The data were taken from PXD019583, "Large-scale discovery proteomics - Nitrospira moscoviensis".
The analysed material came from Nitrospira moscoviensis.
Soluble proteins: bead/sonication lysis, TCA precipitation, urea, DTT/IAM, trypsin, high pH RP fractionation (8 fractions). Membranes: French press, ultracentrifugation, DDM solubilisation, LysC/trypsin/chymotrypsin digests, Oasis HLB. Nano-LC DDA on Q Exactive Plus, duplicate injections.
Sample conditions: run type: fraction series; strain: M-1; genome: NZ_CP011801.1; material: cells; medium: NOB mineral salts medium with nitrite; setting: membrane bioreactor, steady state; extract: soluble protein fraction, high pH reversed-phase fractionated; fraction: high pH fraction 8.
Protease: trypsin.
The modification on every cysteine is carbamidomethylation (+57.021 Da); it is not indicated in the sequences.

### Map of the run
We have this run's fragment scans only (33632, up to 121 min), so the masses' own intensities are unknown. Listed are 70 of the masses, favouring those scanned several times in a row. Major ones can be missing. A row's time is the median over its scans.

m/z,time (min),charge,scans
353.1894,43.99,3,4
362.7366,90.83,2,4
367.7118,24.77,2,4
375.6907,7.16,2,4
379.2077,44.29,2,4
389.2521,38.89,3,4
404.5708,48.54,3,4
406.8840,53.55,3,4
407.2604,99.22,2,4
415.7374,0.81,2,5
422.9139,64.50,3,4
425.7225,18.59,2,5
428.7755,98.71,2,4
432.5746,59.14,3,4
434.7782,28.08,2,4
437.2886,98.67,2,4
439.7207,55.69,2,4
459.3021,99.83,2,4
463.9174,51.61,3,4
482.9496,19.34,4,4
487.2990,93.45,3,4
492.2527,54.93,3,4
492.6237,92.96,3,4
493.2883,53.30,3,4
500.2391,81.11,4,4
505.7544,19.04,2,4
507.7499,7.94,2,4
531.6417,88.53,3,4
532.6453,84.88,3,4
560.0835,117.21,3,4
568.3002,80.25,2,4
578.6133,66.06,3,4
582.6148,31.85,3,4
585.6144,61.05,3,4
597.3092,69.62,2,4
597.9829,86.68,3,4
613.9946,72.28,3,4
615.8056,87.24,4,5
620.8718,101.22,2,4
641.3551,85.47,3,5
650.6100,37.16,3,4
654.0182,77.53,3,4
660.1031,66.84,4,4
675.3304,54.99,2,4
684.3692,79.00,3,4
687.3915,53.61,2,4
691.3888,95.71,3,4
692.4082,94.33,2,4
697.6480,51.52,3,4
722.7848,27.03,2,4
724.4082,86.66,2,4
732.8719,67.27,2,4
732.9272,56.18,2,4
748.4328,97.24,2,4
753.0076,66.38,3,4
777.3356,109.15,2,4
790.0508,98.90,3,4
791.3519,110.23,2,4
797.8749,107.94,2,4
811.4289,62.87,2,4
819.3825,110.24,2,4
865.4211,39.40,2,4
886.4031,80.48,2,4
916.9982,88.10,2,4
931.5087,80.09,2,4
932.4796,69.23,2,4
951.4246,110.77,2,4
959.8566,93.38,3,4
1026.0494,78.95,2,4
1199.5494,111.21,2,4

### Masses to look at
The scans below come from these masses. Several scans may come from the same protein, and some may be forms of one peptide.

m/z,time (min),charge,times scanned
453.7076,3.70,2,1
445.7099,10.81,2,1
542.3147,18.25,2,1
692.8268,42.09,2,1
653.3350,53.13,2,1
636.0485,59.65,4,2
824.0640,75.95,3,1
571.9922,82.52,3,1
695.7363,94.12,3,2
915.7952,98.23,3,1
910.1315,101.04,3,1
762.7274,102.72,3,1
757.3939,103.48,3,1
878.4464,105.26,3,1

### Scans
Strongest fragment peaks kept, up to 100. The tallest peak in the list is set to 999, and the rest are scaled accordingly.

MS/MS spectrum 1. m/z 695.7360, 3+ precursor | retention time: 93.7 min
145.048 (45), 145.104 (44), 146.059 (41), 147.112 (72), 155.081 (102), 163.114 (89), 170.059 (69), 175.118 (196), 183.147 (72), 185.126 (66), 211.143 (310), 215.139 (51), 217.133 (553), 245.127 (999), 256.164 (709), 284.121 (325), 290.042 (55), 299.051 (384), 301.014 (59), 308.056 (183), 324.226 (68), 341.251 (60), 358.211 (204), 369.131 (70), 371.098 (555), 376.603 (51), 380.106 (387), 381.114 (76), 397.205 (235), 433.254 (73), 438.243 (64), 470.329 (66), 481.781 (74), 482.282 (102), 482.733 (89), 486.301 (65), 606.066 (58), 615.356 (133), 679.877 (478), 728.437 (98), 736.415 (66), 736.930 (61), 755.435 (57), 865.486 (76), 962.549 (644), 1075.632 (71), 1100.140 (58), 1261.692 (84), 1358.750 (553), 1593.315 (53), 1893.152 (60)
Interpretation: no reliable match
Part of the spectrum fits: AAILPFIPGELPHLAQAVAR [z=3] - y1 175.118, b3 256.164, y6 615.356, y7 728.437, y9 962.549, y10 1075.632, y13 1358.750

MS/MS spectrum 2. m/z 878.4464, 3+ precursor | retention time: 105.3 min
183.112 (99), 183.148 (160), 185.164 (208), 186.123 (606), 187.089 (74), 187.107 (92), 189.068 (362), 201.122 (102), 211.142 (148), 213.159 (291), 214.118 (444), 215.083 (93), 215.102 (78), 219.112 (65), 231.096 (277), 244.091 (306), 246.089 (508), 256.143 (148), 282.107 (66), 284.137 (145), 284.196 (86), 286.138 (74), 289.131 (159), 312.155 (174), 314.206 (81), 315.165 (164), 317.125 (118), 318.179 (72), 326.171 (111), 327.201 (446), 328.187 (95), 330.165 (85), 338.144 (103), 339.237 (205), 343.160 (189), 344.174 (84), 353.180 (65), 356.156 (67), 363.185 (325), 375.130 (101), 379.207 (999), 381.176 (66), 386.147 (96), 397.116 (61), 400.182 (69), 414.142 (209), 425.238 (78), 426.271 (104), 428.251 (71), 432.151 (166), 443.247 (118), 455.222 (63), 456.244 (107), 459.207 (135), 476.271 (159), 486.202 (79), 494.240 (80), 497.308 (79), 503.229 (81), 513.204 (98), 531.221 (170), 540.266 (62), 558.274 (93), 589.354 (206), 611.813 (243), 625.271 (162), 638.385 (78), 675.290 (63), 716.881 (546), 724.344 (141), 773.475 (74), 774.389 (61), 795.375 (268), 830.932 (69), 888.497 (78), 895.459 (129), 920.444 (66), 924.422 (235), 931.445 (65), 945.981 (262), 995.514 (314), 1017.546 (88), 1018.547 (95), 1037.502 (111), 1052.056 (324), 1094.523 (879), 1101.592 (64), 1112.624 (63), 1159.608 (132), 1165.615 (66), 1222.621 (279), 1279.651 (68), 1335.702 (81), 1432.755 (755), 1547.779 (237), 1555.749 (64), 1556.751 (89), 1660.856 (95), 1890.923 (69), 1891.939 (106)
Interpretation: GMGADVIVTEIDPLKGLEAVMDGFR (high)
From: Adenosylhomocysteinase (ahcY, A0A0K2G8F8)
Ion assignments:
int VT-H2O 183.112
int PL-CO 183.148
int VI-CO 185.164
int KG 186.123
int DV-CO 187.107
b2 189.068
int VT 201.122
int PL 211.142
int VI 213.159
int DV 215.102
int TE 231.096
int GAD 244.091
b3 246.089
int ADV 286.138
a4 289.131
int VTE-H2O 312.155
int IVT 314.206
b4 317.125
int IDP 326.171
int DVI 328.187
int VTE 330.165
int PLK 339.237
int GADV 343.160
int MGAD 375.130
y3 379.207
b5-H2O 414.142
int KGLE 428.251
b5 432.151
int IVTE 443.247
int TEID 459.207
a6 503.229
b6 531.221
y11^2 611.813
y5 625.271
int PLKGLE 638.385
y13^2 716.881
y6 724.344
y14^2 774.389
y7 795.375
y15^2 830.932
y16^2 895.459
y8 924.422
y17^2 945.981
y18^2 995.514
y9 1037.502
y19^2 1052.056
y10 1094.523
y20^2 1101.592
y11 1222.621
y24-H2O^2 1279.651
y12 1335.702
y13 1432.755
y14 1547.779
y15 1660.856

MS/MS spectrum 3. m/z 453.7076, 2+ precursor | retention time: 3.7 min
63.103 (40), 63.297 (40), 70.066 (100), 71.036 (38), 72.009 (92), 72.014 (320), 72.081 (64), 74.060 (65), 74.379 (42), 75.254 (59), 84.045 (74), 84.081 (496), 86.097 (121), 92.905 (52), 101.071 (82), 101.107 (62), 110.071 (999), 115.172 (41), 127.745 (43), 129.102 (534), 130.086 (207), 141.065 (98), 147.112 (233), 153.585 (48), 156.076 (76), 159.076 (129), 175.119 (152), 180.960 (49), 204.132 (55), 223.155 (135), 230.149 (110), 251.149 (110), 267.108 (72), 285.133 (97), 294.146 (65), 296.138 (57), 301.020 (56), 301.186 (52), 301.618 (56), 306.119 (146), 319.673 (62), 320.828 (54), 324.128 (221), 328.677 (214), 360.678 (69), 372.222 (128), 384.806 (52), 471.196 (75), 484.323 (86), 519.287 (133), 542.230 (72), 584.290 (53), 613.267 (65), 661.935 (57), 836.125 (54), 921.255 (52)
Interpretation: GEHFAAM(+15.99)K (high)
From: Adenosylhomocysteinase (ahcY, A0A0K2G8F8)
Ion assignments:
imm E-H2O 84.045
imm K-NH3 84.081
imm K 101.107
imm H 110.071
y1-H2O 129.102
y1-NH3 130.086
y1 147.112
a2 159.076
y2-CH4SO 230.149
y2 294.146
a3 296.138
y3-CH4SO 301.186
b3-H2O 306.119
b3 324.128
y6-CH4SO^2 328.677
y6^2 360.678
y4-CH4SO 372.222
b4 471.196
y5-CH4SO 519.287
b5 542.230
b6 613.267

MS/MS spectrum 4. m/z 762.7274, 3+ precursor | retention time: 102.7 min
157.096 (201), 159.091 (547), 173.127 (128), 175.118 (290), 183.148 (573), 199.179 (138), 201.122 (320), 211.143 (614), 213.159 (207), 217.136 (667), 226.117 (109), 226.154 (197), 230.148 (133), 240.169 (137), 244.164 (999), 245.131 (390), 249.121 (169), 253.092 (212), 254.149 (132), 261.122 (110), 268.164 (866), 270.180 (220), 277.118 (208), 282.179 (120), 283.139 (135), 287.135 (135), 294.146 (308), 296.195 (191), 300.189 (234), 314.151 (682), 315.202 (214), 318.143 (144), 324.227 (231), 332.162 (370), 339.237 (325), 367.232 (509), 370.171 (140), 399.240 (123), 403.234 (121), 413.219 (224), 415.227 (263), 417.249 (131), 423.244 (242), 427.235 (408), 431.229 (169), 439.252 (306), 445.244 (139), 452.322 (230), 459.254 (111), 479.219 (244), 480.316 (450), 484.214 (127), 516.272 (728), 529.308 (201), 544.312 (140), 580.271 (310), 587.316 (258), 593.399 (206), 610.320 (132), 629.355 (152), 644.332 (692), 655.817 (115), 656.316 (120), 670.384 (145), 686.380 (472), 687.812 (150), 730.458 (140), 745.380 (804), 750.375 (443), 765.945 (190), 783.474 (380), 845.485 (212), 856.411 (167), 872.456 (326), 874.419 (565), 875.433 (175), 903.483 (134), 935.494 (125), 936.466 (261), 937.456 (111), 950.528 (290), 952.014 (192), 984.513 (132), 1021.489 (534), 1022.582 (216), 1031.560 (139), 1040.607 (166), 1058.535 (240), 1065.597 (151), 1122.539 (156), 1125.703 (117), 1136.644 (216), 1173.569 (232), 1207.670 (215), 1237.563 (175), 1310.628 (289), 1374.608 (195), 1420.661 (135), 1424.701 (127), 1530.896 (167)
Interpretation: GVYPGLVLLHDWWGLTGQM(+15.99)K (high)
From: Putative Carboxymethylenebutenolidase (NITMOv2_2241, A0A0K2GDG4)
Ion assignments:
b2 157.096
imm W 159.091
y2-CH4SO 230.148
y2-NH3 277.118
y2 294.146
y4-CH4SO 415.227
y4 479.219
y5-CH4SO 516.272
y5 580.271
b6 587.316
y6-CH4SO 629.355
y11-CH4SO^2 655.817
y11-CH4SO^2 M+1 656.316
b7 686.380
y11^2 687.812
y7 750.375
y8-CH4SO 872.456
y16-CH4SO^2 903.483
y16^2 935.494
y8 936.466
y9-CH4SO 1058.535
y9 1122.539
y10 1237.563
y11-CH4SO 1310.628
y11 1374.608

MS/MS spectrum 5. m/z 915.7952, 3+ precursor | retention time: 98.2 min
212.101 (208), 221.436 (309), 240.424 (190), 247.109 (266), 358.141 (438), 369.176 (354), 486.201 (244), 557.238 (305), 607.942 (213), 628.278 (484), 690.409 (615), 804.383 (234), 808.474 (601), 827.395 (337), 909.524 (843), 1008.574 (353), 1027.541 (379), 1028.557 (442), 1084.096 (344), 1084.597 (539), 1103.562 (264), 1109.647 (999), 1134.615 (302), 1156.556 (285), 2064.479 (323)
Interpretation: VM(+15.99)PMEQAAPVGDFFVTVTGNIHVIR isolated at M+1 (low)
From: Adenosylhomocysteinase (ahcY, A0A0K2G8F8), if the peptide is right
Ion assignments:
b2 247.109
int PME 358.141
int PVGD 369.176
int PMEQ 486.201
int PMEQA 557.238
int PMEQAA 628.278
y7 808.474
y8 909.524
y10 1109.647

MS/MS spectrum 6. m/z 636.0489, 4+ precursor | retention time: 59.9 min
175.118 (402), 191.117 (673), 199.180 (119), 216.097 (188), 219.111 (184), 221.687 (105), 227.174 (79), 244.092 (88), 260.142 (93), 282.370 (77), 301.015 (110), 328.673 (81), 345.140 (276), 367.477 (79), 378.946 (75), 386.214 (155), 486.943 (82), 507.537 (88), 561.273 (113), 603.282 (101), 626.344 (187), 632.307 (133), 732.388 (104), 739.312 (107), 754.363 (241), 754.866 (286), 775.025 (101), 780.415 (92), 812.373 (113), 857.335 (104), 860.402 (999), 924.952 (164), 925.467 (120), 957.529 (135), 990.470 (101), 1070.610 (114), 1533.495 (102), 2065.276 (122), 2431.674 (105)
Interpretation: AFTNEMKPDAYRPDTTAAAWER (fairly high)
From: Putative Carboxymethylenebutenolidase (NITMOv2_2241, A0A0K2GDG4)
Ion assignments:
y1 175.118
a2 191.117
int TN 216.097
b2 219.111
int NE 244.092
int MK 260.142
int TNE 345.140
y4 561.273
int PDAYR 603.282
y5 632.307
y13^2 754.363
y13^2 M+1 754.866
y20^3 775.025
y15^2 860.402

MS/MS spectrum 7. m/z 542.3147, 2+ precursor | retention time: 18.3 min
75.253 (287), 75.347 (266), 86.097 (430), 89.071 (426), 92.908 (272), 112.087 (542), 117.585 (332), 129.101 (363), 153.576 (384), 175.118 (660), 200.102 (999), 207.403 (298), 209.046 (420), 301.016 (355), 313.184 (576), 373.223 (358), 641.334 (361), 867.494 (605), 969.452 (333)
Interpretation: AQLIERPTR (high)
From: Cupin (NITMOv2_4099, A0A0K2GHS6)
Ion assignments:
imm L/I 86.097
imm R-NH3 112.087
y1 175.118
b2 200.102
b3 313.184
y3 373.223
y5-NH3 641.334
y7-NH3 867.494

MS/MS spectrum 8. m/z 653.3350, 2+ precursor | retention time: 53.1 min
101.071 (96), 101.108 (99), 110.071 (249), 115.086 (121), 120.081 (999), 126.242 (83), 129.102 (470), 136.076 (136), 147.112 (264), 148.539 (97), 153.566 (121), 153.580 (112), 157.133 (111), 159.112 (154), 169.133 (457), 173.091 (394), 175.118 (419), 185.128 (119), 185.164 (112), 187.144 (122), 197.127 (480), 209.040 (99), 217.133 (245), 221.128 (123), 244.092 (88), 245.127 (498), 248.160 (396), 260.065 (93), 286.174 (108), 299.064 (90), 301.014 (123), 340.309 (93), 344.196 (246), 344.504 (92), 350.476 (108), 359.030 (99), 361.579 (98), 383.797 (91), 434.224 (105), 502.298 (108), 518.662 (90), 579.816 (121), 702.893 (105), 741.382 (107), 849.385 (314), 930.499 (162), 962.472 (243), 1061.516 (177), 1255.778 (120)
Interpretation: FPVISVNDADTK (high)
From: Adenosylhomocysteinase (ahcY, A0A0K2G8F8)
Ion assignments:
imm K 101.108
imm F 120.081
y1-H2O 129.102
y1 147.112
a2 217.133
b2 245.127
y2 248.160
b3 344.196
y4 434.224
y8 849.385
y9 962.472

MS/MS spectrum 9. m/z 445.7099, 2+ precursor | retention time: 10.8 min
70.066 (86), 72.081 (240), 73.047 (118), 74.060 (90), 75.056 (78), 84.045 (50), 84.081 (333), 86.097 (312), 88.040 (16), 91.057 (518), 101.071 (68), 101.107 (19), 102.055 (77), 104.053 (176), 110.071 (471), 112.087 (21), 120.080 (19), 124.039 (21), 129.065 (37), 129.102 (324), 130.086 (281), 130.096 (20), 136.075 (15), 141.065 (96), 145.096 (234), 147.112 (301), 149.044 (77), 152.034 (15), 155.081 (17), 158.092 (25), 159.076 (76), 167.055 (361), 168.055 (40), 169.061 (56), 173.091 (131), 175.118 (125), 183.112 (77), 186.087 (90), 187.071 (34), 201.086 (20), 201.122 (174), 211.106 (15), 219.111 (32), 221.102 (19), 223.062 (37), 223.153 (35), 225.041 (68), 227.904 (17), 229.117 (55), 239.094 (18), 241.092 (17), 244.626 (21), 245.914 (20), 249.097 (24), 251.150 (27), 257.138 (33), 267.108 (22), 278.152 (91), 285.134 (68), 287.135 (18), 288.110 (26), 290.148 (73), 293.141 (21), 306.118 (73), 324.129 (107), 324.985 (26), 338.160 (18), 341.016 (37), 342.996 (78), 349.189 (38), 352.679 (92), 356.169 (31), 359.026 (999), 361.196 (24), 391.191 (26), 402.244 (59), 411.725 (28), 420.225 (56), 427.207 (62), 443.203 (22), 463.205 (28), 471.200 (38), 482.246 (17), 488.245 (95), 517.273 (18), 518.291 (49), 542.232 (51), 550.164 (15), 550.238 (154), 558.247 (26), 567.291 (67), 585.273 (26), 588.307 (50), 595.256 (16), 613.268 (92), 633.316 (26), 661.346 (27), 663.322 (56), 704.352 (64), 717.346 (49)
Relative to scan 3, the neutral mass is about 16.00 Da lighter. Recurring here: that scan's b3, b4, b5, b6 and y1. Moved by the same mass, divided by the ion's charge: scan 3's y2 to 278.152, y6^2 to 352.679.
Interpretation: GEHFAAMK (high)
From: Adenosylhomocysteinase (ahcY, A0A0K2G8F8)
Ion assignments:
imm E-H2O 84.045
imm K-NH3 84.081
imm K 101.107
imm E 102.055
imm M 104.053
imm H 110.071
imm F 120.080
y1-H2O 129.102
y1-NH3 130.086
y1 147.112
a2 159.076
b2-H2O 169.061
b2 187.071
y2 278.152
int FAA 290.148
b3-H2O 306.118
b3 324.129
y3 349.189
y6^2 352.679
int HFA 356.169
y4 420.225
int HFAA 427.207
a4 443.203
b4 471.200
b5 542.232
y5 567.291
a6 585.273
b6-H2O 595.256
b6 613.268
y6 704.352

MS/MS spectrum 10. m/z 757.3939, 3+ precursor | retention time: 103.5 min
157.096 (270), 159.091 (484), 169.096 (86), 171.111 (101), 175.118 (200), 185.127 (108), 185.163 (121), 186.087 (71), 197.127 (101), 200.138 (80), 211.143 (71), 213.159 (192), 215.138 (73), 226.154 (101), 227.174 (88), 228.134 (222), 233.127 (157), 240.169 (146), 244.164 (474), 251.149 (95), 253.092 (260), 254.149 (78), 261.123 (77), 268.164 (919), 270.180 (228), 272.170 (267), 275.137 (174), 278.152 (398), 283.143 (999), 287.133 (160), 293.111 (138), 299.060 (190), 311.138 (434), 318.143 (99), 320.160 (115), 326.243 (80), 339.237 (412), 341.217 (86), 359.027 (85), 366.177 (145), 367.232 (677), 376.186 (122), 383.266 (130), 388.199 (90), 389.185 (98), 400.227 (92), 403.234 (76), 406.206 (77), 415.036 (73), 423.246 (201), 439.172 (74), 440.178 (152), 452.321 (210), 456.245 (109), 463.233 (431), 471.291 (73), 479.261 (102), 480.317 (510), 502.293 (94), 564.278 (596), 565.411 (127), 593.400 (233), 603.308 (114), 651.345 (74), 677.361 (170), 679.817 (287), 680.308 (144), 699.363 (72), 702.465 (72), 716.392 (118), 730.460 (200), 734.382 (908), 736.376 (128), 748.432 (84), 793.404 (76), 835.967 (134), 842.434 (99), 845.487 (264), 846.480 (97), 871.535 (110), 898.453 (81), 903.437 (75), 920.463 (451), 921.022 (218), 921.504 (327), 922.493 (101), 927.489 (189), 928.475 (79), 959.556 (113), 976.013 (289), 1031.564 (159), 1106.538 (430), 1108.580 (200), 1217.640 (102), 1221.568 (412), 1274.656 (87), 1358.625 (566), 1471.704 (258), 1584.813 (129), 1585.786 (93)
Relative to scan 4, this peptide measures about 16.00 Da lighter. Shared peaks include scan 4's b2. Shifted by that mass: that scan's y2 to 278.152, y5 to 564.278, y7 to 734.382, y8 to 920.463, y9 to 1106.538.
Interpretation: GVYPGLVLLHDWWGLTGQMK (high)
From: Putative Carboxymethylenebutenolidase (NITMOv2_2241, A0A0K2GDG4)
Ion assignments:
b2 157.096
imm W 159.091
y2-NH3 261.123
int PGL 268.164
int GLV 270.180
y2 278.152
int TGQ 287.133
int YPG 318.143
b3 320.160
int LVL 326.243
int LHD 366.177
int PGLV 367.232
int GLVL 383.266
y3-H2O 388.199
y3-NH3 389.185
y3 406.206
int HDW 439.172
y4 463.233
int LLHD 479.261
int PGLVL 480.317
y5 564.278
int PGLVLL 593.400
y6 677.361
y11^2 679.817
y7 734.382
y14^2 842.434
y8-NH3 903.437
y8 920.463
y16^2 927.489
y17^2 976.013
y9 1106.538
y10 1221.568
y11 1358.625
y12 1471.704

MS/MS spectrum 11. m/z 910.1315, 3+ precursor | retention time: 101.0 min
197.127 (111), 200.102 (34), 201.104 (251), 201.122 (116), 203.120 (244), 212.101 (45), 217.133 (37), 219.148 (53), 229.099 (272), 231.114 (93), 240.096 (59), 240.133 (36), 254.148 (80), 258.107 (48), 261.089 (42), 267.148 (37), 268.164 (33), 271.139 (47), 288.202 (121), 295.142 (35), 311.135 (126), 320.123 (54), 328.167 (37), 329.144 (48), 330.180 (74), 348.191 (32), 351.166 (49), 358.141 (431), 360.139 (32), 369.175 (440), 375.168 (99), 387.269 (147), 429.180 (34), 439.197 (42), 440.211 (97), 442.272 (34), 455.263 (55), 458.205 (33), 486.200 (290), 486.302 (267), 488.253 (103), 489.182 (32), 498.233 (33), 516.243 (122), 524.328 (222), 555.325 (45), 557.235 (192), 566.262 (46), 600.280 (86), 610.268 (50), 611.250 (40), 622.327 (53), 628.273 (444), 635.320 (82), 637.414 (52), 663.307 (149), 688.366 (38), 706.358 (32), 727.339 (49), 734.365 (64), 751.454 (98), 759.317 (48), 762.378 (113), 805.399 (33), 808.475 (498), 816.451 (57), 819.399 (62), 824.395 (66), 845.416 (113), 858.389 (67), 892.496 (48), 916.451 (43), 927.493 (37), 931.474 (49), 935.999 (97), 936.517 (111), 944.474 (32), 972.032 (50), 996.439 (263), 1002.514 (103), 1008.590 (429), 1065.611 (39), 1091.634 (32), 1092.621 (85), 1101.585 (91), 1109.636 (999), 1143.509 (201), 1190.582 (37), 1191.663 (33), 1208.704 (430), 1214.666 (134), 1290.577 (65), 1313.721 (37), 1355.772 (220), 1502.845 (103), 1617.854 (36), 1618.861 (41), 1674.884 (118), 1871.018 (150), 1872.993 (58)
Interpretation: VMPMEQAAPVGDFFVTVTGNIHVIR (high)
From: Adenosylhomocysteinase (ahcY, A0A0K2G8F8)
Ion assignments:
a2 203.120
b2 231.114
int AAP 240.133
int PVG 254.148
int APV 268.164
int QAA 271.139
y2 288.202
int EQA-H2O 311.135
int GDF 320.123
b3 328.167
int EQA 329.144
int FVT-H2O 330.180
int FVT 348.191
int PME 358.141
int MPM 360.139
int PVGD 369.175
y3 387.269
y8^2 455.263
int PMEQ 486.200
int MPME 489.182
int PVGDF 516.243
y4 524.328
y10^2 555.325
int PMEQA 557.235
int PMEQAA 628.273
y5 637.414
int PVGDFF 663.307
y6 751.454
y7 808.475
b8 858.389
y8-NH3 892.496
y17-NH3^2 927.493
y17^2 935.999
y9 1008.590
y10-H2O 1091.634
y10-NH3 1092.621
y10 1109.636
y11 1208.704
y12 1355.772
y13 1502.845
y14 1617.854
y14 M+1 1618.861
y15 1674.884
y17 1871.018

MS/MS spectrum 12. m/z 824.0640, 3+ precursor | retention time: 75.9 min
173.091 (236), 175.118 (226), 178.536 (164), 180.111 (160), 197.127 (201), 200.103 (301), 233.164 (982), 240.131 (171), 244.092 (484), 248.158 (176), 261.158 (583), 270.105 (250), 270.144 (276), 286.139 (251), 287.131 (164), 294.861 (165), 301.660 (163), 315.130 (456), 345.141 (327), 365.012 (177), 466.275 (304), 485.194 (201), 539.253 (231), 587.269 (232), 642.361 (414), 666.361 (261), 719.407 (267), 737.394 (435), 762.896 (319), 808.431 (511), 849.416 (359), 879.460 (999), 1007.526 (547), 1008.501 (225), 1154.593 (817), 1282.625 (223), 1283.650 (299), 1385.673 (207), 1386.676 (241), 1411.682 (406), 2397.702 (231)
Interpretation: AGADTSVTAGDIEQFQAAAAEYRK (fairly high)
From: Putative Carboxymethylenebutenolidase (NITMOv2_2241, A0A0K2GDG4)
Ion assignments:
int TA 173.091
b3 200.103
int GAD 244.092
int GDI 286.139
b4 315.130
int GADT 345.141
y3 466.275
b6-H2O 485.194
y5 666.361
y6 737.394
y13^2 762.896
y7 808.431
y8 879.460
y9 1007.526
y10 1154.593

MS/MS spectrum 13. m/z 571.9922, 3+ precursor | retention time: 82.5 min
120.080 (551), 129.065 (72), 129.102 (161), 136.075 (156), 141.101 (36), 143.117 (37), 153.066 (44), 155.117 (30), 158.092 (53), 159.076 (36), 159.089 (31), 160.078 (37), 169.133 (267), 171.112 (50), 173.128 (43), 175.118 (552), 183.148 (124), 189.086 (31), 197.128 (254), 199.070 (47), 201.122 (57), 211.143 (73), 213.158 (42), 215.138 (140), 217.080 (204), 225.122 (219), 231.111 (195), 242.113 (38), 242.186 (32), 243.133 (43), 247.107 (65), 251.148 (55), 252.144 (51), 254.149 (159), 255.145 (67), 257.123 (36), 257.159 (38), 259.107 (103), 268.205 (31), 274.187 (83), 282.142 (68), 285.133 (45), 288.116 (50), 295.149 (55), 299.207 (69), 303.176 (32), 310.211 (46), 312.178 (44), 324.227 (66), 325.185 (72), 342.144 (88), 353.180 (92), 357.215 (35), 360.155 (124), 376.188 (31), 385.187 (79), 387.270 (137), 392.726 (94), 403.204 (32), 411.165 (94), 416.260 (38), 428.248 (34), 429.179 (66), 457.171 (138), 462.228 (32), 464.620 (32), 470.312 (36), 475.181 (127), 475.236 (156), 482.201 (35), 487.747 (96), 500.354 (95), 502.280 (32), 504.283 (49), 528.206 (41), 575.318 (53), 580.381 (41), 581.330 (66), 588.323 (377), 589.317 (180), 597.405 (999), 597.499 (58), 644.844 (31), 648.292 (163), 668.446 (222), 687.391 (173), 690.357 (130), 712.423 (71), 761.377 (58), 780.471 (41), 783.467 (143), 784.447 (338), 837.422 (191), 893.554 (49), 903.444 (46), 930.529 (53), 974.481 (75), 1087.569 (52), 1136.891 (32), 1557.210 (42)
Interpretation: ELLKDLFAPVLYHR (high)
From: Putative Carboxymethylenebutenolidase (NITMOv2_2241, A0A0K2GDG4)
Ion assignments:
imm F 120.080
imm Y 136.075
y1-NH3 158.092
y1 175.118
a2 215.138
b2-H2O 225.122
b2 243.133
y2-NH3 295.149
int PVL 310.211
y2 312.178
int LKD 357.215
int DLF 376.188
y6^2 392.726
y7^2 428.248
y3 475.236
int KDLF 504.283
b5-H2O 581.330
y4 588.323
y5 687.391
b6 712.423
y6 784.447
b8 930.529

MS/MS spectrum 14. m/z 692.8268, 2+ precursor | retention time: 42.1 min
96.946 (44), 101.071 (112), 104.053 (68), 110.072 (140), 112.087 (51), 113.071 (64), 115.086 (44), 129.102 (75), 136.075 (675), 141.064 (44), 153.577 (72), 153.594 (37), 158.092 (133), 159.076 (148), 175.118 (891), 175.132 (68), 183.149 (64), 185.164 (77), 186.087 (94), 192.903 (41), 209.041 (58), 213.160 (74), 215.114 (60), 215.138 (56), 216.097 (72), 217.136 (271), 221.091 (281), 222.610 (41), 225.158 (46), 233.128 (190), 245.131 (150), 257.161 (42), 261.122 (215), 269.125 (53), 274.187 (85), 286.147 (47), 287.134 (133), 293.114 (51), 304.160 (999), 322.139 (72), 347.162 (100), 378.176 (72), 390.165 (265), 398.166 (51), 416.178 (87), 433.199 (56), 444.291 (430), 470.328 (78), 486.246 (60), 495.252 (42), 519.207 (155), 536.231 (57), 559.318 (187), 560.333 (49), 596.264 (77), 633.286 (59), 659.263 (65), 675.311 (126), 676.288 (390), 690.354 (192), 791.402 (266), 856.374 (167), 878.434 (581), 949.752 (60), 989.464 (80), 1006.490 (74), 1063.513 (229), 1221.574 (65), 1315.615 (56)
Interpretation: YGTGQSTMDGIVR (high)
From: Adenosylhomocysteinase (ahcY, A0A0K2G8F8)
Ion assignments:
imm Q 101.071
imm M 104.053
imm R-NH3 112.087
imm Y 136.075
int GT-H2O 141.064
y1-NH3 158.092
int GT 159.076
y1 175.118
int IV-CO 185.164
int GQ 186.087
int IV 213.160
int QS 216.097
b2 221.091
y2-NH3 257.161
int TGQ-H2O 269.125
y2 274.187
int TGQ 287.134
b3 322.139
y4 444.291
y5 559.318
y6 690.354
y7 791.402
y8 878.434
y9-NH3 989.464
y9 1006.490
y10 1063.513
y12 1221.574

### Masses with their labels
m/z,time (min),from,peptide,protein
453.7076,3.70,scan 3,GEHFAAM(+15.99)K,ahcY
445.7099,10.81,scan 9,GEHFAAMK,ahcY
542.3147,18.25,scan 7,AQLIERPTR,Cupin (A0A0K2GHS6)
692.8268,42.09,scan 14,YGTGQSTMDGIVR,ahcY
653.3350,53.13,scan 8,FPVISVNDADTK,ahcY
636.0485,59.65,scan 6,AFTNEMKPDAYRPDTTAAAWER,Putative Carboxymethylenebutenolidase (A0A0K2GDG4)
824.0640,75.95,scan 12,AGADTSVTAGDIEQFQAAAAEYRK,Putative Carboxymethylenebutenolidase (A0A0K2GDG4)
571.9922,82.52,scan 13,ELLKDLFAPVLYHR,Putative Carboxymethylenebutenolidase (A0A0K2GDG4)
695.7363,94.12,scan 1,unknown,-
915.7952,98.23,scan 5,VM(+15.99)PMEQAAPVGDFFVTVTGNIHVIR isolated at M+1 (uncertain),"ahcY, if the peptide is right"
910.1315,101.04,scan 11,VMPMEQAAPVGDFFVTVTGNIHVIR,ahcY
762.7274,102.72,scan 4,GVYPGLVLLHDWWGLTGQM(+15.99)K,Putative Carboxymethylenebutenolidase (A0A0K2GDG4)
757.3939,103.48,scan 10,GVYPGLVLLHDWWGLTGQMK,Putative Carboxymethylenebutenolidase (A0A0K2GDG4)
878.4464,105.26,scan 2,GMGADVIVTEIDPLKGLEAVMDGFR,ahcY

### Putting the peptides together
- Scans 2, 3, 8, 9, 11 and 14: 5 peptides of Adenosylhomocysteinase (ahcY, A0A0K2G8F8). These scans cover residues 169-180, 187-199 and 228-285 of its 418 residues. Scan 5 may belong here too.
- Scans 4, 6, 10, 12 and 13: 4 peptides of Putative Carboxymethylenebutenolidase (NITMOv2_2241, A0A0K2GDG4). These scans cover residues 60-79, 183-220 and 233-254 of its 266 residues.